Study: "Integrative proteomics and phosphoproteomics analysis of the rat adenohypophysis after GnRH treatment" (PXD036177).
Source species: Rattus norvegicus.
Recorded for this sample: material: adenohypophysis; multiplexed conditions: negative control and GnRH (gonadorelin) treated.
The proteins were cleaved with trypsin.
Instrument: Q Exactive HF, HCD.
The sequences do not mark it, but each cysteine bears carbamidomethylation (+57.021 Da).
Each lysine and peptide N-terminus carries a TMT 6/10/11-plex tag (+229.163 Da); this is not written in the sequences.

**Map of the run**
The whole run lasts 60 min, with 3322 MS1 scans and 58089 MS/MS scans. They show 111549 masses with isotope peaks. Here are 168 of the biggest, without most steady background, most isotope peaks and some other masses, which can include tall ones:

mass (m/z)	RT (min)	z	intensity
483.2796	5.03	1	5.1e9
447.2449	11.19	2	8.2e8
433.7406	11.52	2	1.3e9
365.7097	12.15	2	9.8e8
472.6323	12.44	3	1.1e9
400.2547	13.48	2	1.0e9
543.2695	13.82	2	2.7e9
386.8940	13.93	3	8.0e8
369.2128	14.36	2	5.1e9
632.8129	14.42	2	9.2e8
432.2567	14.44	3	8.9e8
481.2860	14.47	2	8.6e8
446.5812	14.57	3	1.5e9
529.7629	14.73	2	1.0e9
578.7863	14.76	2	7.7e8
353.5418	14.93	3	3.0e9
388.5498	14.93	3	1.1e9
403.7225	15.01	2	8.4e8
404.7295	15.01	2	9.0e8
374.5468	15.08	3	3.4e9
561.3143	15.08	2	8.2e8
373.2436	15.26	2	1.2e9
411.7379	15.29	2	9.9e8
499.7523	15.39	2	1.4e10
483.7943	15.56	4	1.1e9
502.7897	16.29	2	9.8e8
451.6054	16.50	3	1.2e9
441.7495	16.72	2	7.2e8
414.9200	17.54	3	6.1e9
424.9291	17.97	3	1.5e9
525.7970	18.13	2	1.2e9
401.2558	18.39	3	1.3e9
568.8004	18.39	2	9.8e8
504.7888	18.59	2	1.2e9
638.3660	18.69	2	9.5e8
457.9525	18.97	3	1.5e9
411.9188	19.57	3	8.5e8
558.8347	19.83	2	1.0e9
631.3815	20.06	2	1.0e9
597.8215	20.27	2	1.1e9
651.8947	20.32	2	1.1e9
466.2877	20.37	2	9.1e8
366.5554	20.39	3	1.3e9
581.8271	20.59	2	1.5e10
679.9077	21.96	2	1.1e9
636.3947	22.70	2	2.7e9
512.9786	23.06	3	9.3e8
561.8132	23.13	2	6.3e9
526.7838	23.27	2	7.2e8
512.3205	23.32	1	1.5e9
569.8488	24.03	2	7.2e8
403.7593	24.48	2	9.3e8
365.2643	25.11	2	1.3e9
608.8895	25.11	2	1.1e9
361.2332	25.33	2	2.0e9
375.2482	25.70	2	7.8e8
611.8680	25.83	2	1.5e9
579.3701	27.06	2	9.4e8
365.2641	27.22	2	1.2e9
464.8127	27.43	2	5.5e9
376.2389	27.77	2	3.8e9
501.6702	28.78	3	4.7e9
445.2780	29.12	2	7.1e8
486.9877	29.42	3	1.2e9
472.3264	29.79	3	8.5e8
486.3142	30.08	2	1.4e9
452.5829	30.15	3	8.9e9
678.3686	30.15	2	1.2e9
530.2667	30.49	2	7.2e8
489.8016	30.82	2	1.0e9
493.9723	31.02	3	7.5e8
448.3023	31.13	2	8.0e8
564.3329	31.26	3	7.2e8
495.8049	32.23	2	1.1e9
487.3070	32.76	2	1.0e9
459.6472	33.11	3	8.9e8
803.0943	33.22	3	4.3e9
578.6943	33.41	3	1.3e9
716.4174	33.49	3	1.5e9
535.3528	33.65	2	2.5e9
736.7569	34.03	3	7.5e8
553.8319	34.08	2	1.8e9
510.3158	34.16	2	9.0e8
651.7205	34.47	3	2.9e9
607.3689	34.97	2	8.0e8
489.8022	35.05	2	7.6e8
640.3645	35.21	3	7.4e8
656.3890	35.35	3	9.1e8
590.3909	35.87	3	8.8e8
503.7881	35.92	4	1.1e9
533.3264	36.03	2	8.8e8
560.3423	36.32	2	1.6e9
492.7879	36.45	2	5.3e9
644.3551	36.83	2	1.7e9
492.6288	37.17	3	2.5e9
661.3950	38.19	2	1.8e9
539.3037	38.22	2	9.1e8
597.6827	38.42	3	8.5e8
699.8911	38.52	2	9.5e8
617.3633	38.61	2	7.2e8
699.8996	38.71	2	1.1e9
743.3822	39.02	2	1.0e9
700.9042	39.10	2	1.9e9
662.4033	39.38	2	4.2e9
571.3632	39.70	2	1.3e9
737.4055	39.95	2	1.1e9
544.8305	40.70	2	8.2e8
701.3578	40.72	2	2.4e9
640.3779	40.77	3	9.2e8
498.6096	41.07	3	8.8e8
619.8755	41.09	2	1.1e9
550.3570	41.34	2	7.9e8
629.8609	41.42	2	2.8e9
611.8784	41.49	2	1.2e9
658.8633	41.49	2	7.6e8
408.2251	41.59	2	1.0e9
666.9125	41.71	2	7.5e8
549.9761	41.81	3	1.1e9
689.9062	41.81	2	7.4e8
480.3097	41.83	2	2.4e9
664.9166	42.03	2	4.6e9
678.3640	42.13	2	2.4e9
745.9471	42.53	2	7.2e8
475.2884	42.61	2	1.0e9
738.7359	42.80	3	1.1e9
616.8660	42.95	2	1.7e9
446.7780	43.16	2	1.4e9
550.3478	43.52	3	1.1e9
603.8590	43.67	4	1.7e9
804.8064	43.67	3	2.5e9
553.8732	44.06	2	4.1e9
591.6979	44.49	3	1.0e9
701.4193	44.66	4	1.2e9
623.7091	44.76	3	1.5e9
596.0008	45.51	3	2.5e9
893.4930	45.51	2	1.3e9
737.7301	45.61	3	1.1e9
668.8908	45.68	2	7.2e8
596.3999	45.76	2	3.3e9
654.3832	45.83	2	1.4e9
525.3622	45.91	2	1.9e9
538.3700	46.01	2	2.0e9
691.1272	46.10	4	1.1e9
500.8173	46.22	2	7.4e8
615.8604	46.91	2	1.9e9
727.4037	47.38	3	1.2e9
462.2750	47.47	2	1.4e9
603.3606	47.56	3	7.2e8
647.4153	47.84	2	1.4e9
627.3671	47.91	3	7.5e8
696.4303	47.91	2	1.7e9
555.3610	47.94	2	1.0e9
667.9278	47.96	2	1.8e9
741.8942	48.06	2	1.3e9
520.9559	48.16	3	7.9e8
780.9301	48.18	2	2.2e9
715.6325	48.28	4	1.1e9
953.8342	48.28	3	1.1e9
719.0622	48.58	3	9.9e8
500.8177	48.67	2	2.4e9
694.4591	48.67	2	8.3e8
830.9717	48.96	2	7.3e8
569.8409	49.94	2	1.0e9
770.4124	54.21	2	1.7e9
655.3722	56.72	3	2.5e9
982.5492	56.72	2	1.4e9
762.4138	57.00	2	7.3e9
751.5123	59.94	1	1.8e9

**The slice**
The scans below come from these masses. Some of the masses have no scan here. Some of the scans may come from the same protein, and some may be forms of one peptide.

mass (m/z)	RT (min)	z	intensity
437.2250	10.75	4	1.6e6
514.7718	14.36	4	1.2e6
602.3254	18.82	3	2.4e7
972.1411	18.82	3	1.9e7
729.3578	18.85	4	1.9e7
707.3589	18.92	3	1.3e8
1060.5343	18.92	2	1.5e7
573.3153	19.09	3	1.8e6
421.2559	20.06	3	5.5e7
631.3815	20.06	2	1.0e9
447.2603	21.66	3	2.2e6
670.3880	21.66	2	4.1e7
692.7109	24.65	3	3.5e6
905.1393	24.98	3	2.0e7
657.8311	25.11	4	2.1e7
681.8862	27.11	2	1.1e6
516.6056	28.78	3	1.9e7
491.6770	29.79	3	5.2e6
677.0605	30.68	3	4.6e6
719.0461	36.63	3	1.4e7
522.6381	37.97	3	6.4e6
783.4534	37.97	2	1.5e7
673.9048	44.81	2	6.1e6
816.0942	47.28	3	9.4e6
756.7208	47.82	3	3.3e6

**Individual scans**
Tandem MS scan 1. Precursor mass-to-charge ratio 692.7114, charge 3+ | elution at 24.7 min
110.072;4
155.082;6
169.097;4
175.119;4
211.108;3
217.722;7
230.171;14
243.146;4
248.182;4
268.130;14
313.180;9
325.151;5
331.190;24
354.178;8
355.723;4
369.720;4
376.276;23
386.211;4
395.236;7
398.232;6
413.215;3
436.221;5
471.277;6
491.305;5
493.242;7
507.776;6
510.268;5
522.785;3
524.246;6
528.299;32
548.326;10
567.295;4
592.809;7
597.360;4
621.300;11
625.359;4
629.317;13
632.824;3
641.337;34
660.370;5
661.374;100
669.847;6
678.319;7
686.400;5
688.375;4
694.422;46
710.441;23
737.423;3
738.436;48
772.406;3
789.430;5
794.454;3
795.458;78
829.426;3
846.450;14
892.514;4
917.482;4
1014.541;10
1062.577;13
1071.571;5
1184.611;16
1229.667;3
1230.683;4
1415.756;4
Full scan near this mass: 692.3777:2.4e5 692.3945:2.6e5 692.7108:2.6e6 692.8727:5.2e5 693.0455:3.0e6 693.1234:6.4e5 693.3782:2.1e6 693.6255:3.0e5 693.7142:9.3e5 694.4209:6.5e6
What each peak is: y1 376.276, y2 491.305, y3 548.326, y4 661.374, y4²⁺ 331.190, y5 789.430, y6 846.450, y7 917.482, y8 1014.541, y8²⁺ 507.776, y9 1071.571, y10 1184.611, y10²⁺ 592.809, y11²⁺ 641.337, y12²⁺ 669.847, b3 471.277, b4 528.299, b5 625.359, b6 738.436, b7 795.458, b8 892.514, b10 1062.577, b12 1230.683, b14 1415.756, y5-NH3 772.406, y5-H2O²⁺ 386.211, y6-NH3 829.426, y11-NH3²⁺ 632.824, a5 597.360, a6 710.441, GP internal 155.082, PA internal 169.097, PP[+15.9949] internal 211.108, GPP[+15.9949] internal 268.130, GPP[+15.9949]G internal 325.151, PAGQ internal 354.178, PP[+15.9949]GPA internal 436.221, PP[+15.9949]GPAG internal 493.242, P[+15.9949]GPAGQ internal 524.246, intact tag 230.171
Proposed peptide: GP[+15.9949]AGPIGPP[+15.9949]GPAGQP[+15.9949]GDK 70%
Protein: Collagen alpha-1(III) chain (Col3a1, P13941), if the peptide is right

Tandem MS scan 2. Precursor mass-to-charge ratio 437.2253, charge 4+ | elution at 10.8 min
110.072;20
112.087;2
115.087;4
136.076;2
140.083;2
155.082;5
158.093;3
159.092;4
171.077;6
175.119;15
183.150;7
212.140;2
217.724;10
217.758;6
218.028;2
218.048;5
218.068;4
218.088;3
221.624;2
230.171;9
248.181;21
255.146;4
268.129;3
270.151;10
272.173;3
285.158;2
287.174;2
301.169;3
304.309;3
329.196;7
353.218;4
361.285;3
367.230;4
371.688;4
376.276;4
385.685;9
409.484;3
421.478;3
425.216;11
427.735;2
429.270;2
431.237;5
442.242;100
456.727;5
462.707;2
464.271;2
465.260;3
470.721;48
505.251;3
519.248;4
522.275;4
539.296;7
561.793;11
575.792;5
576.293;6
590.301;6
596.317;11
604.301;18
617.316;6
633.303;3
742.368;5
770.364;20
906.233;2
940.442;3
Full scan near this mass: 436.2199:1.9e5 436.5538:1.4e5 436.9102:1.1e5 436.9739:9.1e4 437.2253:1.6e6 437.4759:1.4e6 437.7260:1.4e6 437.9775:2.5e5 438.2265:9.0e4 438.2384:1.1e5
What each peak is: y1 175.119, y2 272.173, y3 329.196, y4 442.242, y4²⁺ 221.624, y5 539.296, y5²⁺ 270.151, y6 596.317, b5 633.303, b6 770.364, b6²⁺ 385.685, b8 940.442, b8²⁺ 470.721, b9²⁺ 519.248, b10²⁺ 575.792, b11²⁺ 604.301, y1-NH3 158.093, y2-NH3 255.146, y4-NH3 425.216, y5-NH3 522.275, a6 742.368, GP internal 155.082, P[+15.9949]G internal 171.077, P[+15.9949]GP internal 268.129, imm H 110.072, imm R-NH3 112.087, intact tag 230.171, b10²⁺ isotope 576.293
Proposed peptide: DGSSGHP[+15.9949]GPIGPP[+15.9949]GPR 75%
Protein: Collagen alpha-1(III) chain (Col3a1, P13941), if the peptide is right

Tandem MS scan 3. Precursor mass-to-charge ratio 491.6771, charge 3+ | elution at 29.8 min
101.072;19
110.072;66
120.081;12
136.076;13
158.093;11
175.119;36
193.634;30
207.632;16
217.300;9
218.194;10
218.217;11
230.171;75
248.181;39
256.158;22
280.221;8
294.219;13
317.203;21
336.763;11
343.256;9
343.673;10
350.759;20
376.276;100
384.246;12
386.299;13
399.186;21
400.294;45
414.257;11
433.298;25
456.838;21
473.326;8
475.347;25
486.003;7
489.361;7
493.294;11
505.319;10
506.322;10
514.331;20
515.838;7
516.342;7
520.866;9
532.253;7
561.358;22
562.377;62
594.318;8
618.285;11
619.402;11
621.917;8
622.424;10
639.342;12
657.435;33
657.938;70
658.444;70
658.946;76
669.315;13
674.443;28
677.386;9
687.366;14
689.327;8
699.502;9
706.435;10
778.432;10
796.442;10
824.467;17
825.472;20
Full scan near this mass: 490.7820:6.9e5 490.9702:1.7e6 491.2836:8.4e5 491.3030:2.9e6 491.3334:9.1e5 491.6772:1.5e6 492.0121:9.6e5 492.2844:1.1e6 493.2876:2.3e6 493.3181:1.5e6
What each peak is: y1 376.276, y2 433.298, y3 561.358, y4 674.443, b1²⁺ 294.219, b2²⁺ 350.759, b3²⁺ 400.294, b4²⁺ 456.838, b5²⁺ 520.866, precursor-NH3³⁺ 486.003, imm Q 101.072, intact tag 230.171
Proposed peptide: KLVIQGK 99%
Protein: RNA-binding protein 5 (Rbm5, B2GV05)

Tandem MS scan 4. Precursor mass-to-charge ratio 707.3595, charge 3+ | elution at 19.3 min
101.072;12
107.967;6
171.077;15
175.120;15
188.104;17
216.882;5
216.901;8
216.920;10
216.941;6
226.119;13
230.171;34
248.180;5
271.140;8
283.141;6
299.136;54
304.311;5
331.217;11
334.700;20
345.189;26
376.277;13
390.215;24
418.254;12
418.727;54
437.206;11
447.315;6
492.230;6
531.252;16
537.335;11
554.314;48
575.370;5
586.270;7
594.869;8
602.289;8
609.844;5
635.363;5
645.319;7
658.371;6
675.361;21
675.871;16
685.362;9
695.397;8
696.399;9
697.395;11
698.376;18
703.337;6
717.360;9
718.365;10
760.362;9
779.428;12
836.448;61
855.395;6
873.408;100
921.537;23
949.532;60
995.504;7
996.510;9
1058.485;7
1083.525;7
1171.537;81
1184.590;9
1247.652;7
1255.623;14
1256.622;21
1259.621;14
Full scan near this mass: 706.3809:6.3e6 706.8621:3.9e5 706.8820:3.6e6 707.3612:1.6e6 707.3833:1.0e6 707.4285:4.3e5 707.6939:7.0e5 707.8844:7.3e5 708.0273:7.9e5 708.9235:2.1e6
What each peak is: y1 175.120, y3 345.189, y5 531.252, y6 602.289, y7 703.337, y8 760.362, y9 873.408, y9²⁺ 437.206, y11 1058.485, y12 1171.537, y12²⁺ 586.270, b4 554.314, b6 779.428, b7 836.448, b8 949.532, b11 1247.652, y9-H2O 855.395, y10-H2O²⁺ 492.230, a8 921.537, P[+15.9949]G internal 171.077, PQ internal 226.119, GPQ internal 283.141, P[+15.9949]GQ internal 299.136, imm Q 101.072, intact tag 230.171
Proposed peptide: GPP[+15.9949]GPQGLP[+15.9949]GQP[+15.9949]GTAGEP[+15.9949]GR 70%
Protein: Collagen alpha-1(III) chain (Col3a1, P13941), if the peptide is right

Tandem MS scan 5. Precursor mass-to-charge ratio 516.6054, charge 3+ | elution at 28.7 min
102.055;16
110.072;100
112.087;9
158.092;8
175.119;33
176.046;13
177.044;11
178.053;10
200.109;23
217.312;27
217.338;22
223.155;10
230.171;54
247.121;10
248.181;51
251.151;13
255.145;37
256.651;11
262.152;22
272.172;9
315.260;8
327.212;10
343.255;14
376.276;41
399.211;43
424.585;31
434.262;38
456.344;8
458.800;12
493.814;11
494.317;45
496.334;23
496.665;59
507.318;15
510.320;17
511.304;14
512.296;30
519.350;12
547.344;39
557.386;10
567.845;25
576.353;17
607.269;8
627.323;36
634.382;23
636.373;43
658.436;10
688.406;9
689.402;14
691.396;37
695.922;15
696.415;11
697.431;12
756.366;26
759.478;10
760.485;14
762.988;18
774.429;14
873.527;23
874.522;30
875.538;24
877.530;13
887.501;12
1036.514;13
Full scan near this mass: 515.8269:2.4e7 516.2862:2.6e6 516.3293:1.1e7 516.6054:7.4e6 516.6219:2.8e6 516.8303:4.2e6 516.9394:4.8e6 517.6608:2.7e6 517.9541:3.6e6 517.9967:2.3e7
What each peak is: y1 175.119, y2 262.152, y3 399.211, y3²⁺ 200.109, y4 512.296, y4²⁺ 256.651, y5 627.323, y6 756.366, b2 434.262, b3 547.344, b4 634.382, b5 691.396, b8 1036.514, y1-NH3 158.092, a3 519.350, imm E 102.055, imm H 110.072, imm R-NH3 112.087, intact tag 230.171
Proposed peptide: FGLSGTEDIHSR 99%
Protein: PAXX, non-homologous end joining factor (Paxx, A0A0G2QC22)

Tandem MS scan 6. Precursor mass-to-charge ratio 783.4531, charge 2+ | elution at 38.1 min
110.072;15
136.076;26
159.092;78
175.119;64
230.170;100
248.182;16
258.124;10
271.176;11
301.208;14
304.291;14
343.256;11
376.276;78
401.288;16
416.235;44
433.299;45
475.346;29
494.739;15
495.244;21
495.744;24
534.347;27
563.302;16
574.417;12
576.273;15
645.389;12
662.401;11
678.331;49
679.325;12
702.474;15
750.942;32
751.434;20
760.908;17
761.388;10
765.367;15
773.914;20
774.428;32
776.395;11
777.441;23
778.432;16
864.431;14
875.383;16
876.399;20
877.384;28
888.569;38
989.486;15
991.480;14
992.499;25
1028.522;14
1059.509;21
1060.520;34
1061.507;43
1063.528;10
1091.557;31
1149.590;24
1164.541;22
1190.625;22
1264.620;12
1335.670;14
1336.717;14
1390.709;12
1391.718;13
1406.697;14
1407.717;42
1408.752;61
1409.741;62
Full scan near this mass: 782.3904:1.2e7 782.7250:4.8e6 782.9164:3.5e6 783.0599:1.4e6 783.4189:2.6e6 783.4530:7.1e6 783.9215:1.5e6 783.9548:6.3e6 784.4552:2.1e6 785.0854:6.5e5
What each peak is: y1 376.276, y2 475.346, y3 574.417, y4 702.474, y6 888.569, b3 563.302, b4 678.331, b5 765.367, b6 864.431, b7 992.499, b8 1091.557, b9 1190.625, intact tag 230.170
Proposed peptide: GFEDSVQVVK 95%
Protein: Similar to human chromosome 5 open reading frame 15 (C10h5orf15, D3ZQ77)

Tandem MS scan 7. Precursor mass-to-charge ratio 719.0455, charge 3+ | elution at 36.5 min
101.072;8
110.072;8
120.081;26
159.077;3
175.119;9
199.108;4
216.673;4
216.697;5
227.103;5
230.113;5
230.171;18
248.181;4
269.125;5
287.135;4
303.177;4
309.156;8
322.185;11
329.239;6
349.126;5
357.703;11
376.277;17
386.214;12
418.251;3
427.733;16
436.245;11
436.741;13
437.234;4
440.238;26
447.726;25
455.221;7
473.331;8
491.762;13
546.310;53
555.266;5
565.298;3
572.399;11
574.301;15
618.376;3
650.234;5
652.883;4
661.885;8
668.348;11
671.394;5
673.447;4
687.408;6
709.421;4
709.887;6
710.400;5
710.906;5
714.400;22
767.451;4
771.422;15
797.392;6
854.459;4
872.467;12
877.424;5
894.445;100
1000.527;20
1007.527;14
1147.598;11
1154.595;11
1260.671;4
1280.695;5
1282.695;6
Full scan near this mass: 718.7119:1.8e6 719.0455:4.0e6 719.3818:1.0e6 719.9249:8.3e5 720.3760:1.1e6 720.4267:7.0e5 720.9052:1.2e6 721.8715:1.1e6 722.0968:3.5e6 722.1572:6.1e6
What each peak is: y1 175.119, y2 303.177, y3 440.238, y4 555.266, y5 668.348, y6 797.392, y7 894.445, y7²⁺ 447.726, y8 1007.527, y9 1154.595, b2 418.251, b3 546.310, b5 714.400, b6 771.422, b7 872.467, b8 1000.527, b9 1147.598, b10 1260.671, y7-NH3 877.424, b7-H2O 854.459, GT internal 159.077, PE-CO internal 199.108, PE internal 227.103, TQ internal 230.113, GTQ-H2O internal 269.125, GTQ internal 287.135, imm Q 101.072, imm H 110.072, imm F 120.081, intact tag 230.171
Proposed peptide: STQPAGTQFLPELDHQR as its M+1 isotope 99%
Protein: PAXX, non-homologous end joining factor (Paxx, A0A0G2QC22)

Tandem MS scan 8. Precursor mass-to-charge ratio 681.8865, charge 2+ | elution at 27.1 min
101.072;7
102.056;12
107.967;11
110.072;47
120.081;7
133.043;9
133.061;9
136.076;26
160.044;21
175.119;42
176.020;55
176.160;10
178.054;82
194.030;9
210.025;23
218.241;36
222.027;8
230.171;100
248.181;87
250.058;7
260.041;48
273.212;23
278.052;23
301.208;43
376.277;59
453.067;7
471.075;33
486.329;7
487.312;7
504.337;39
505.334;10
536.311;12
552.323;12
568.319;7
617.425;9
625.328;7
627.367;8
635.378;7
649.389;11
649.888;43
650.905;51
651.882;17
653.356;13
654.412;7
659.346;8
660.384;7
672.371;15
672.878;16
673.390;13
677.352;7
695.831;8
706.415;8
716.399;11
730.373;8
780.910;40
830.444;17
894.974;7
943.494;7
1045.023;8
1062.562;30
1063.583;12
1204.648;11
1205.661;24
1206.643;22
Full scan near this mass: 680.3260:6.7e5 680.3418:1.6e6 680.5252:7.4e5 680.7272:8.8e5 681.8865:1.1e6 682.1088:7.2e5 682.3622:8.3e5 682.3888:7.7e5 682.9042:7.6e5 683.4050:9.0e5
What each peak is: y1 376.277, y2 536.311, y3 635.378, y4 706.415, y7 1062.562, b1 301.208, a1 273.212, precursor-H2O²⁺ 672.878, imm C(cam) 133.043, intact tag 230.171
Proposed peptide: APVCAVCK 90%
Protein: Tensin 2 (Tns2, A0A8I6AQ81)

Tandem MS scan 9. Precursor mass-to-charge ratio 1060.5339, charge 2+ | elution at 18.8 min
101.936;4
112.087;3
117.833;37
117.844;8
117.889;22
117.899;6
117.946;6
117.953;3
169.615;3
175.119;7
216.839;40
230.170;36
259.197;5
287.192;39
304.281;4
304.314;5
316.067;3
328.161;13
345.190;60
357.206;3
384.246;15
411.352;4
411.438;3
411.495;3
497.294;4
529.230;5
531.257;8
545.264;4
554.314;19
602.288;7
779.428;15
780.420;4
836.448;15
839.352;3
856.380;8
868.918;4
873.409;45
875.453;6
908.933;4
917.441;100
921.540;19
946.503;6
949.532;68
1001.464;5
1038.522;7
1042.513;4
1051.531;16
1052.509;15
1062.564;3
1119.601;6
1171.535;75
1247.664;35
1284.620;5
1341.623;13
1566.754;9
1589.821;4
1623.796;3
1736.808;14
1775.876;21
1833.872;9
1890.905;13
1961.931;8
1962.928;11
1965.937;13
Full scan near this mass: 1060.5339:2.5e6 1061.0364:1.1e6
What each peak is: y1 175.119, y3 345.190, y5 531.257, y6 602.288, y9 873.409, y10 1001.464, y12 1171.535, y13 1284.620, y16 1566.754, y18 1736.808, y18²⁺ 868.918, y19 1833.872, y19²⁺ 917.441, b1 287.192, b2 384.246, b3 497.294, b4 554.314, b6 779.428, b7 836.448, b8 949.532, b10 1119.601, b11 1247.664, b15 1589.821, b17 1775.876, y3-NH3 328.161, y9-NH3 856.380, y19-NH3²⁺ 908.933, a1 259.197, a8 921.540, precursor-H2O²⁺ 1051.531, P[+15.9949]GTAGE internal 529.230, imm R-NH3 112.087, intact tag 230.170
Proposed peptide: GPP[+15.9949]GPQGLP[+15.9949]GQP[+15.9949]GTAGEP[+15.9949]GR 75%
Protein: Collagen alpha-1(III) chain (Col3a1, P13941), if the peptide is right

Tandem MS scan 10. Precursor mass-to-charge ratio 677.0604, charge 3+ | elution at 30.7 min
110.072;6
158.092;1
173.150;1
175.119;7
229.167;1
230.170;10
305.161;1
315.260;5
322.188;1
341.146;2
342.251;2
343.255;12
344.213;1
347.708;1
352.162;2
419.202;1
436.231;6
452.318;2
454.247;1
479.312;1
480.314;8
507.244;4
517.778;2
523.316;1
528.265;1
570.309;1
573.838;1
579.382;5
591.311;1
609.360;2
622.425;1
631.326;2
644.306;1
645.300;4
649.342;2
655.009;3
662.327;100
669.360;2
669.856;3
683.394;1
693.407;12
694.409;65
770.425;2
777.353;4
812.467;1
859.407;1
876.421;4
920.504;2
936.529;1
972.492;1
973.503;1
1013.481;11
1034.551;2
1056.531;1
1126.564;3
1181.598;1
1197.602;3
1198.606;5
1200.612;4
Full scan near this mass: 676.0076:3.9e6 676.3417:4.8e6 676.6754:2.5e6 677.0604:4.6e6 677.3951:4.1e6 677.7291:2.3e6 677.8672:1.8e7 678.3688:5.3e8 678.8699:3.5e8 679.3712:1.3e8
What each peak is: y1 175.119, y7 812.467, b5²⁺ 523.316, b6²⁺ 573.838, b7²⁺ 609.360, y1-NH3 158.092, intact tag 230.170
Proposed peptide: KCQGITAPIEAQVR 90%
Protein: RNA-binding protein 5 (Rbm5, B2GV05)
Another precursor seems to contribute: NPEISHM[+15.9949]LNNPDIMR (3+, m/z 676.01): b3 570.309, y5 631.326, b4 683.394, b5 770.425, y7 859.407, y8 972.492

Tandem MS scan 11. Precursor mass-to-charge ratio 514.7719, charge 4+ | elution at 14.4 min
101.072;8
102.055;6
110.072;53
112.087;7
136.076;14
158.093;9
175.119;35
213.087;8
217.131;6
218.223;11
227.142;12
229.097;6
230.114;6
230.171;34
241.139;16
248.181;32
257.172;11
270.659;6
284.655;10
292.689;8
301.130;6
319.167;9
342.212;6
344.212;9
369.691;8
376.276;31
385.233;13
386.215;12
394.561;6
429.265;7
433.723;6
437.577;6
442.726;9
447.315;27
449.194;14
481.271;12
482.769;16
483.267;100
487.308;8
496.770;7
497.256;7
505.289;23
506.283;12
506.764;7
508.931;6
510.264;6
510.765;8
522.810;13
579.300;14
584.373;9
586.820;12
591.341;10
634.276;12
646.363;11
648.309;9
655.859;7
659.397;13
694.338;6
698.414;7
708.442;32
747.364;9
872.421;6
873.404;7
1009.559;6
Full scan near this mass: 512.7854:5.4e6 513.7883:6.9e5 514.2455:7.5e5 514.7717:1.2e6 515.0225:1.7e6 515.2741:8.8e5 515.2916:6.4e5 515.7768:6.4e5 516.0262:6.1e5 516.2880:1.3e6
What each peak is: y1 376.276, y2 447.315, y3 584.373, y3²⁺ 292.689, y4 698.414, y7 1009.559, y7²⁺ 505.289, y8²⁺ 586.820, b1 344.212, b2 481.271, b2²⁺ 241.139, b3²⁺ 284.655, b6²⁺ 442.726, y7-NH3²⁺ 496.770, b4-H2O²⁺ 319.167, b5-H2O²⁺ 369.691, b6-H2O²⁺ 433.723, precursor-H2O⁴⁺ 510.264, imm Q 101.072, imm H 110.072, imm Y 136.076, intact tag 230.171
Proposed peptide: NHSSTQYPDVNHAK 99%
Protein: Malate dehydrogenase, cytoplasmic (Mdh1, O88989)

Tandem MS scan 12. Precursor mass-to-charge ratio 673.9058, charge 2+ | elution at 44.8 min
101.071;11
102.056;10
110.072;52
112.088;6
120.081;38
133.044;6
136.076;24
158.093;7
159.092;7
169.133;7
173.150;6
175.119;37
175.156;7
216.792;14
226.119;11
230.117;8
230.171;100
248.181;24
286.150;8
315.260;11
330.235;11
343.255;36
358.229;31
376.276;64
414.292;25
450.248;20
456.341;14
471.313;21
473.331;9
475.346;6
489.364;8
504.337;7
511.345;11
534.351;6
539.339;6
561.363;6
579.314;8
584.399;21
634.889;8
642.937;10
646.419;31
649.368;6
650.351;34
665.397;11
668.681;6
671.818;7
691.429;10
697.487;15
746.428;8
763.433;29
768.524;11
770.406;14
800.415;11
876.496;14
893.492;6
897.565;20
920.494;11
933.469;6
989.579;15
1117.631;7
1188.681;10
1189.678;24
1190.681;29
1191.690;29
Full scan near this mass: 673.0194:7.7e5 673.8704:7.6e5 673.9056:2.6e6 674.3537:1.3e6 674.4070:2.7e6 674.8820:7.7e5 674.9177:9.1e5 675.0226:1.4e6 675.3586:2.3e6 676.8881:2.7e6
What each peak is: y1 175.119, y3 450.248, y7 876.496, y8 989.579, b1 358.229, b2 471.313, b3 584.399, b4 697.487, b5 768.524, b6 897.565, y1-NH3 158.093, y2-NH3 286.150, a1 330.235, precursor-NH3²⁺ 665.397, imm Q 101.071, imm E 102.056, imm R-NH3 112.088, imm F 120.081, intact tag 230.171
Proposed peptide: QILIAEFQR 99%
Protein: Histone deacetylase 4 (Hdac4, Q99P99)

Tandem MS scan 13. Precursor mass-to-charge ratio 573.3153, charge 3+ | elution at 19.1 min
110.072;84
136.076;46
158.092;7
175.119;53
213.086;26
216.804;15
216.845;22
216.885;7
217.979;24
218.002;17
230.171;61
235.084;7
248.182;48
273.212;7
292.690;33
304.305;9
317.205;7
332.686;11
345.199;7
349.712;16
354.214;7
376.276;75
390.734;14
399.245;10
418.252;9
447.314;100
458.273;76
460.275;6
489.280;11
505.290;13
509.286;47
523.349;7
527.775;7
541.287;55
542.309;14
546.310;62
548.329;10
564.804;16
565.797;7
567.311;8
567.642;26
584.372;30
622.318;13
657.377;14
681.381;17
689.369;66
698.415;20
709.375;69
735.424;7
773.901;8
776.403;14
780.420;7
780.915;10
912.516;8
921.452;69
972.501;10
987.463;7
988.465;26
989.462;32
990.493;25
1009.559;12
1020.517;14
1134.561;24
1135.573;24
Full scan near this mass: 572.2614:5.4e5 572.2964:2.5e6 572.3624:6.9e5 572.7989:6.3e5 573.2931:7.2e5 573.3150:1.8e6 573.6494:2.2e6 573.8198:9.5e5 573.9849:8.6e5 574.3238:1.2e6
Against scan 11, this peptide measures about 338.13 Da lighter. Recurring here: that scan's y1, y2, y3, y3²⁺, y4, y7 and y7²⁺.
What each peak is: y1 376.276, y2 447.314, y3 584.372, y3²⁺ 292.690, y4 698.415, y4²⁺ 349.712, y5²⁺ 399.245, y6 912.516, y7 1009.559, y7²⁺ 505.290, b1 317.205, b2 418.252, b3 546.310, b4 709.375, b6 921.452, b7 1020.517, b8 1134.561, y5-NH3²⁺ 390.734, a4 681.381, precursor-H2O³⁺ 567.311, precursor-NH3³⁺ 567.642, PD internal 213.086, imm H 110.072, imm Y 136.076, intact tag 230.171, b8 isotope 1135.573
Proposed peptide: STQYPDVNHAK 99%
Protein: Malate dehydrogenase, cytoplasmic (Mdh1, O88989)

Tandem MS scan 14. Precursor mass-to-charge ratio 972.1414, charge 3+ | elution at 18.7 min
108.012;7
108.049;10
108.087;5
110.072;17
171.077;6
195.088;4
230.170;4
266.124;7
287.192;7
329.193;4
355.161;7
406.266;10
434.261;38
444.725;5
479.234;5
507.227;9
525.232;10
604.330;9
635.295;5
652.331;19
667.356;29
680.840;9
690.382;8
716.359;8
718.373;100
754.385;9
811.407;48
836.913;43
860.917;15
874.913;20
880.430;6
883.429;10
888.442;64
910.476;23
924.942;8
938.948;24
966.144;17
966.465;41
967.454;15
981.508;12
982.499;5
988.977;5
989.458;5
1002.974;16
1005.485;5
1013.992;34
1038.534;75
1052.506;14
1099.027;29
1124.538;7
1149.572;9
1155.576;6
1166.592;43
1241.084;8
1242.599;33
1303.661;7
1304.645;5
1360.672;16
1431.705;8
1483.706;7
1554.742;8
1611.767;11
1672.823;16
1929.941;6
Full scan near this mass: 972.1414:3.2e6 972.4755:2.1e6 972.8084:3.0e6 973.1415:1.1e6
What each peak is: y3 329.193, y7 667.356, y8 754.385, y9 811.407, y10 910.476, y11 981.508, y12 1038.534, y13 1166.592, y14 1303.661, y14²⁺ 652.331, y15 1360.672, y15²⁺ 680.840, y16 1431.705, y16²⁺ 716.359, y19 1672.823, y19²⁺ 836.913, y20²⁺ 880.430, y23²⁺ 1013.992, y25²⁺ 1099.027, y28²⁺ 1241.084, b1 287.192, b2 434.261, b4 604.330, b5 718.373, b7 888.442, b10 1155.576, b11 1242.599, b14 1483.706, b15 1554.742, b16 1611.767, b17²⁺ 874.913, b18²⁺ 938.948, b19²⁺ 967.454, b20²⁺ 1002.974, b21²⁺ 1052.506, b23²⁺ 1124.538, y13-NH3 1149.572, y23-NH3²⁺ 1005.485, a2 406.266, a5 690.382, precursor-H2O³⁺ 966.144, precursor-NH3³⁺ 966.465, P[+15.9949]G internal 171.077, GH internal 195.088, HQ internal 266.124, PP[+15.9949]GS internal 355.161, P[+15.9949]GPP[+15.9949]GS internal 525.232, imm H 110.072, intact tag 230.170
Proposed peptide: GFP[+15.9949]GNP[+15.9949]GPP[+15.9949]GSP[+15.9949]GAAGHQGAVGSP[+15.9949]GPAGPR 65%
Protein: Collagen alpha-1(III) chain (Col3a1, P13941), if the peptide is right

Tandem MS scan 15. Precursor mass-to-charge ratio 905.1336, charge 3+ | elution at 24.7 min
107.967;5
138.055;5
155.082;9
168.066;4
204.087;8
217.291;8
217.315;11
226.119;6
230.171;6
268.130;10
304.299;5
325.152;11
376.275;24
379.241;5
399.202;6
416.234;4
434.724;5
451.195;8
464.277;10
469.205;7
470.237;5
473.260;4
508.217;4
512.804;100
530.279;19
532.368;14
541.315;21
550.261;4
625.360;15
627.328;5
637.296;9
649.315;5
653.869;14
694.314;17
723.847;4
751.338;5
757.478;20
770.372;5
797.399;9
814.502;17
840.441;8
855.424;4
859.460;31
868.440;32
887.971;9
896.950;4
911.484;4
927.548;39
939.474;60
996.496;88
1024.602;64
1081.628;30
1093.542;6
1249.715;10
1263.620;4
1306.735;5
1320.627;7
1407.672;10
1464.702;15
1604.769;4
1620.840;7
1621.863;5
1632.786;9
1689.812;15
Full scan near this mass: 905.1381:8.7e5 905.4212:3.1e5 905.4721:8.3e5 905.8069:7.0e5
What each peak is: y1 376.275, y3 532.368, y5 757.478, y5²⁺ 379.241, y6 814.502, y7 927.548, y7²⁺ 464.277, y8 1024.602, y8²⁺ 512.804, y9 1081.628, y9²⁺ 541.315, y11 1249.715, y11²⁺ 625.360, y12 1306.735, y12²⁺ 653.869, y17²⁺ 859.460, y18²⁺ 887.971, b2 416.234, b3 473.260, b4 530.279, b5 627.328, b7 797.399, b8 868.440, b9 939.474, b10 996.496, b11 1093.542, b13 1263.620, b15 1407.672, b16 1464.702, b18 1632.786, b19 1689.812, a8 840.441, a9 911.484, GP internal 155.082, PQ internal 226.119, GPP[+15.9949] internal 268.130, GGPP[+15.9949] internal 325.152, PP[+15.9949]GGSG internal 469.205, PP[+15.9949]GPQG internal 550.261, intact tag 230.171
Proposed peptide: GEGGPP[+15.9949]GAAGPP[+15.9949]GGSGPAGPP[+15.9949]GPQGVK 40%
Protein: Collagen alpha-1(III) chain (Col3a1, P13941), if the peptide is right

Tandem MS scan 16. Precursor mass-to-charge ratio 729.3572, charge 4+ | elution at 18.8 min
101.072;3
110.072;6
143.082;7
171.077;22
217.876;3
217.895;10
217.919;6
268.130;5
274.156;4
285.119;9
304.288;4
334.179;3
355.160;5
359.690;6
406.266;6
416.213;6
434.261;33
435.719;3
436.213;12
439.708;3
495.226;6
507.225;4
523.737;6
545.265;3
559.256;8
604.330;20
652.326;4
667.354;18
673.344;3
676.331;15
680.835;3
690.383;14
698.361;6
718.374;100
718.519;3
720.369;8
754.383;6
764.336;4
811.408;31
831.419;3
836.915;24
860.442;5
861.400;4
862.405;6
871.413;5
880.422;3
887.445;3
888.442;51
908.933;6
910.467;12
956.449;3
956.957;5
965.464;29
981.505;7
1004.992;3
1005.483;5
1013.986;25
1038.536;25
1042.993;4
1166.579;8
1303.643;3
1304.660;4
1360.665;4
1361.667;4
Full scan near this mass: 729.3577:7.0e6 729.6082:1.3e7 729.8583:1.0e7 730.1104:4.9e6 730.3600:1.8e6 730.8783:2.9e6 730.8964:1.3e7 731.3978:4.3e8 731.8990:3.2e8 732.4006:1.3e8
What each peak is: y7 667.354, y7²⁺ 334.179, y8 754.383, y9 811.408, y10 910.467, y11 981.505, y12 1038.536, y13 1166.579, y14 1303.643, y14²⁺ 652.326, y15 1360.665, y15²⁺ 680.835, y19²⁺ 836.915, y20²⁺ 880.422, y21²⁺ 908.933, y22²⁺ 965.464, y23²⁺ 1013.986, y23³⁺ 676.331, b2 434.261, b4 604.330, b5 718.374, b6 831.419, b7 888.442, y22-H2O²⁺ 956.449, y22-NH3²⁺ 956.957, y23-H2O²⁺ 1004.992, y23-NH3²⁺ 1005.483, b7-NH3 871.413, b29-H2O²⁺ 1361.667, a2 406.266, a7 860.442, AA internal 143.082, P[+15.9949]G internal 171.077, P[+15.9949]GP internal 268.130, P[+15.9949]GN internal 285.119, PP[+15.9949]GS internal 355.160, imm Q 101.072, imm H 110.072
Proposed peptide: GFP[+15.9949]GNP[+15.9949]GPP[+15.9949]GSP[+15.9949]GAAGHQGAVGSP[+15.9949]GPAGPR 65%
Protein: Collagen alpha-1(III) chain (Col3a1, P13941), if the peptide is right

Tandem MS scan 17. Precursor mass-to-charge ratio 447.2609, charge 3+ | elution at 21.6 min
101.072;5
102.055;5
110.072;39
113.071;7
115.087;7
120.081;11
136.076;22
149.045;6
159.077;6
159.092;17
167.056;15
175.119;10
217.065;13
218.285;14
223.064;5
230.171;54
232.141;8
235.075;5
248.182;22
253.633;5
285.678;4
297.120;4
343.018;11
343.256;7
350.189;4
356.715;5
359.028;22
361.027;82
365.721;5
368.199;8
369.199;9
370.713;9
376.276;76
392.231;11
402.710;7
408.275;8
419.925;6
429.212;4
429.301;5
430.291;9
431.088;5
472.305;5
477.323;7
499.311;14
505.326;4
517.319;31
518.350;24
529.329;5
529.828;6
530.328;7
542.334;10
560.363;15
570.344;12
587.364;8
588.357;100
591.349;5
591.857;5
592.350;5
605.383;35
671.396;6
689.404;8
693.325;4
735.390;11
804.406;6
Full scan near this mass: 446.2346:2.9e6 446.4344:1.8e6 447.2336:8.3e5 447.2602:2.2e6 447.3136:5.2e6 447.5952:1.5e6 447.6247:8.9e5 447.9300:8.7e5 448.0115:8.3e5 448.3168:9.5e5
What each peak is: y1 376.276, y3 518.350, y4 605.383, b1 343.256, b2 430.291, b3 517.319, b4 588.357, b5 735.390, y2-H2O 429.301, y5-NH3²⁺ 368.199, b3-H2O 499.311, b4-H2O 570.344, b5-CH4SO 671.396, b6-H2O 804.406, a4 560.363, intact tag 230.171
Proposed peptide: LSSAM[+15.9949]SAAK 99%
Protein: Malate dehydrogenase, cytoplasmic (Mdh1, O88989)

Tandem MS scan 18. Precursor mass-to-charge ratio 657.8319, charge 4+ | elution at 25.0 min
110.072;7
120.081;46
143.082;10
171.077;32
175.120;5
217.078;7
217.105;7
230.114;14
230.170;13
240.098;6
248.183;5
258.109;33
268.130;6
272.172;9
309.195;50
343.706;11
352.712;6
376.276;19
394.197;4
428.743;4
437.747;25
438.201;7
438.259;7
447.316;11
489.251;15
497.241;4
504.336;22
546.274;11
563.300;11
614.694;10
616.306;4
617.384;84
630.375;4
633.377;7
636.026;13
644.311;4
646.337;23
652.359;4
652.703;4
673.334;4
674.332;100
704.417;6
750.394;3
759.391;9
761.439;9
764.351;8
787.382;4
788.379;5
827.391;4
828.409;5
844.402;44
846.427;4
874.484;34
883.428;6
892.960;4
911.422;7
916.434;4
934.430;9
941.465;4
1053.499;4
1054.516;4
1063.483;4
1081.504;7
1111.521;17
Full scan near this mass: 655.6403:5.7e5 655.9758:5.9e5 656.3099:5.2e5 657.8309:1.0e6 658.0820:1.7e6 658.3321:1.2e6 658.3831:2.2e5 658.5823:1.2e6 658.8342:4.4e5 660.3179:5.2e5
What each peak is: y1 376.276, y2 447.316, y3 504.336, y4 617.384, y4²⁺ 309.195, y5 704.417, y5²⁺ 352.712, y6 761.439, y7 874.484, y7²⁺ 437.747, y14²⁺ 759.391, y17²⁺ 892.960, b3 489.251, b4 546.274, b5 674.332, b6 787.382, b7 844.402, b8 941.465, b10 1111.521, y5-H2O²⁺ 343.706, y7-H2O²⁺ 428.743, y14-H2O²⁺ 750.394, a5 646.337, P[+15.9949]G-CO internal 143.082, P[+15.9949]G internal 171.077, GTA internal 230.114, P[+15.9949]GS-H2O internal 240.098, P[+15.9949]GS internal 258.109, P[+15.9949]GP internal 268.130, P[+15.9949]GPP[+15.9949]G internal 438.201, imm F 120.081, intact tag 230.170
Proposed peptide: GSDGQP[+15.9949]GPP[+15.9949]GPP[+15.9949]GTAGFP[+15.9949]GSP[+15.9949]GAK 70%
Protein: Collagen alpha-1(III) chain (Col3a1, P13941), if the peptide is right

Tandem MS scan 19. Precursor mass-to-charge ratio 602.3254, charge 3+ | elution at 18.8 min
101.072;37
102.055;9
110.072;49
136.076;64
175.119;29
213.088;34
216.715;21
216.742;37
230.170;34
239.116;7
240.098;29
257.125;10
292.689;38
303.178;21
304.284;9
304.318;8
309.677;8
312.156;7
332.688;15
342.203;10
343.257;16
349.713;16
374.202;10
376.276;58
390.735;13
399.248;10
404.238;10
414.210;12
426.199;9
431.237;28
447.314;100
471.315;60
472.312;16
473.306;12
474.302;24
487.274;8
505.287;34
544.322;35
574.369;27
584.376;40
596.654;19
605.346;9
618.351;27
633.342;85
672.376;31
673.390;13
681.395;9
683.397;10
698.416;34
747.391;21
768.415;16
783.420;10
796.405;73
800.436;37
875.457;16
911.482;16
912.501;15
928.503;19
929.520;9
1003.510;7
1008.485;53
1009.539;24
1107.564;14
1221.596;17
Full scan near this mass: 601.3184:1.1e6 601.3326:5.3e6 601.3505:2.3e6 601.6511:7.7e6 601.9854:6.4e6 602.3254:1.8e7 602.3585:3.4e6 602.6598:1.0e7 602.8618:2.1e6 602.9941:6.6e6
Compared with scan 13, this peptide measures about 87.03 Da heavier. The peaks in common include that scan's y1, y2, y3, y3²⁺, y4, y4²⁺, y5²⁺ and y6. Shifted by that mass: scan 13's b1 to 404.238 (b2 here), b2 to 505.287 (b3 here), b3 to 633.342 (b4 here), b4 to 796.405 (b5 here), b6 to 1008.485 (b7 here).
What each peak is: y1 376.276, y2 447.314, y3 584.376, y3²⁺ 292.689, y4 698.416, y4²⁺ 349.713, y5²⁺ 399.248, y6 912.501, b2 404.238, b3 505.287, b4 633.342, b5 796.405, b7 1008.485, b8 1107.564, b9 1221.596, y4-NH3 681.395, y5-NH3²⁺ 390.735, b3-H2O 487.274, b6-H2O 875.457, a4 605.346, a5 768.415, precursor-NH3³⁺ 596.654, PD internal 213.088, PDV internal 312.156, PDVN internal 426.199, imm Q 101.072, imm H 110.072, imm Y 136.076, intact tag 230.170
Proposed peptide: SSTQYPDVNHAK 99%
Protein: Malate dehydrogenase, cytoplasmic (Mdh1, O88989)

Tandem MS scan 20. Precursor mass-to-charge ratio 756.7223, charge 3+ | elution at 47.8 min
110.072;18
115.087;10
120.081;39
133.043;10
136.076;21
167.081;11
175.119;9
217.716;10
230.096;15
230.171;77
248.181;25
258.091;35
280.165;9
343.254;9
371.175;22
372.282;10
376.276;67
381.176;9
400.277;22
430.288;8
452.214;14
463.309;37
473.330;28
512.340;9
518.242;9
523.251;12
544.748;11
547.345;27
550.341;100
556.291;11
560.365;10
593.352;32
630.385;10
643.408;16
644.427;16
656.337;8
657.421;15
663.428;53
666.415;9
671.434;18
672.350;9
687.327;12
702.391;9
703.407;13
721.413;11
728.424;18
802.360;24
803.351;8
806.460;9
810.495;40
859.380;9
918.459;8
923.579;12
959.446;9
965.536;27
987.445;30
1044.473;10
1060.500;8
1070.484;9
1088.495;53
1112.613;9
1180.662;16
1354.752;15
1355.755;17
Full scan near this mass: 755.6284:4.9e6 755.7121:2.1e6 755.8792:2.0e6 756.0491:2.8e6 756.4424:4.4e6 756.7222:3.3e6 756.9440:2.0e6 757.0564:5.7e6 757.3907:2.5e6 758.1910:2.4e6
What each peak is: y1 376.276, y2 463.309, y3 550.341, y4 663.428, y5 810.495, y6 923.579, y8 1180.662, b4 802.360, b5 859.380, b6 987.445, b7 1088.495, b7-H2O 1070.484, a6 959.446, a7 1060.500, PC-CO internal 230.096, PC internal 258.091, PCL internal 371.175, PCLF internal 518.242, imm F 120.081, imm C(cam) 133.043, imm Y 136.076, intact tag 230.171
Proposed peptide: YYMDGQTPCLFISSK 99%
Protein: Mitochondrial Rho GTPase 2 (Rhot2, Q7TSA0)

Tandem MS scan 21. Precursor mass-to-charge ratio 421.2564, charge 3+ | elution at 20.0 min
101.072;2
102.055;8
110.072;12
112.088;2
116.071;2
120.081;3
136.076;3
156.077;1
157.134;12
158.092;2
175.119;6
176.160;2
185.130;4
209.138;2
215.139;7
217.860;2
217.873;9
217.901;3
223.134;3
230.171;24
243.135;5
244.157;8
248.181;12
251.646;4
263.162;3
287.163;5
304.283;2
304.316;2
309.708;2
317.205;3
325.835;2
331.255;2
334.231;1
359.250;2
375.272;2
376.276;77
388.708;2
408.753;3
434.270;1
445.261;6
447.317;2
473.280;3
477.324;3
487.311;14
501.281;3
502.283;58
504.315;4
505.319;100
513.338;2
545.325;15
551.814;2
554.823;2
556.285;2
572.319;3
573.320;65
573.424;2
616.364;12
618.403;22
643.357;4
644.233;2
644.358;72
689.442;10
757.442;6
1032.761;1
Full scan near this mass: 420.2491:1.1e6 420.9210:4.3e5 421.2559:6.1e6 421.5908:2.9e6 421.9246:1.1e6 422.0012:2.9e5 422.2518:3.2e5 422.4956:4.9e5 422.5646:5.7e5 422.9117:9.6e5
What each peak is: y1 376.276, y2 505.319, y3 618.403, y3²⁺ 309.708, y4 689.442, y7²⁺ 473.280, b1 317.205, b2 445.261, b3 502.283, b4 573.320, b5 644.358, b6 757.442, y1-NH3 359.250, y2-H2O 487.311, y2-H2O²⁺ 244.157, a4 545.325, a5 616.364, AL-CO internal 157.134, AL internal 185.130, LE-CO internal 215.139, LE internal 243.135, imm Q 101.072, imm E 102.055, intact tag 230.171
Proposed peptide: SQGAALEK 99%
Protein: Malate dehydrogenase, cytoplasmic (Mdh1, O88989)

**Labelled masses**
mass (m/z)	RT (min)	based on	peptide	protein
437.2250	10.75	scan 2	DGSSGHP[+15.9949]GPIGPP[+15.9949]GPR (uncertain)	Col3a1, if the peptide is right
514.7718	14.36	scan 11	NHSSTQYPDVNHAK	Mdh1
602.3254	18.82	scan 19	SSTQYPDVNHAK	Mdh1
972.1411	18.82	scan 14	GFP[+15.9949]GNP[+15.9949]GPP[+15.9949]GSP[+15.9949]GAAGHQGAVGSP[+15.9949]GPAGPR (uncertain)	Col3a1, if the peptide is right
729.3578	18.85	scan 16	GFP[+15.9949]GNP[+15.9949]GPP[+15.9949]GSP[+15.9949]GAAGHQGAVGSP[+15.9949]GPAGPR (uncertain)	Col3a1, if the peptide is right
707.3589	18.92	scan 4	GPP[+15.9949]GPQGLP[+15.9949]GQP[+15.9949]GTAGEP[+15.9949]GR (uncertain)	Col3a1, if the peptide is right
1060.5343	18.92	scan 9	GPP[+15.9949]GPQGLP[+15.9949]GQP[+15.9949]GTAGEP[+15.9949]GR (uncertain)	Col3a1, if the peptide is right
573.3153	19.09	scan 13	STQYPDVNHAK	Mdh1
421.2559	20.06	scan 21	SQGAALEK	Mdh1
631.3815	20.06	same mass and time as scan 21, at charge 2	SQGAALEK	Mdh1
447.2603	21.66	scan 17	LSSAM[+15.9949]SAAK	Mdh1
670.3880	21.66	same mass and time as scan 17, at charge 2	LSSAM[+15.9949]SAAK	Mdh1
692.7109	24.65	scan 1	GP[+15.9949]AGPIGPP[+15.9949]GPAGQP[+15.9949]GDK (uncertain)	Col3a1, if the peptide is right
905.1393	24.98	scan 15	GEGGPP[+15.9949]GAAGPP[+15.9949]GGSGPAGPP[+15.9949]GPQGVK (only a guess)	Col3a1, if the peptide is right
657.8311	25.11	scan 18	GSDGQP[+15.9949]GPP[+15.9949]GPP[+15.9949]GTAGFP[+15.9949]GSP[+15.9949]GAK (uncertain)	Col3a1, if the peptide is right
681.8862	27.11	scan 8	APVCAVCK	Tns2
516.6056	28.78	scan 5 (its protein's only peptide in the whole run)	FGLSGTEDIHSR	Paxx (rests on one peptide)
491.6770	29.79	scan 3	KLVIQGK	Rbm5
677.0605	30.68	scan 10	KCQGITAPIEAQVR	Rbm5
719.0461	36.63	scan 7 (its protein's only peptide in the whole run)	STQPAGTQFLPELDHQR as its M+1 isotope	Paxx (rests on one peptide)
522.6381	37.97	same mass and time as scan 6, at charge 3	GFEDSVQVVK	C10h5orf15
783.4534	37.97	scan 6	GFEDSVQVVK	C10h5orf15
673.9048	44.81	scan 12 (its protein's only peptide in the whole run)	QILIAEFQR	Hdac4 (rests on one peptide)
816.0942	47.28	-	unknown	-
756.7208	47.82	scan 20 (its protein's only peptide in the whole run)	YYMDGQTPCLFISSK	Rhot2 (rests on one peptide)

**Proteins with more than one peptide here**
- Scans 3 and 10: 2 peptides of RNA-binding protein 5 (Rbm5, B2GV05). These scans cover residues 163-169 and 765-778 of its 815 residues.
- Scans 5 and 7: 2 peptides of PAXX, non-homologous end joining factor (Paxx, A0A0G2QC22). These scans cover residues 86-97 and 174-190 of its 225 residues.
- Scans 11, 13, 17, 19 and 21: 5 peptides of Malate dehydrogenase, cytoplasmic (Mdh1, O88989). These scans cover residues 111-118, 186-199 and 240-248 of its 334 residues.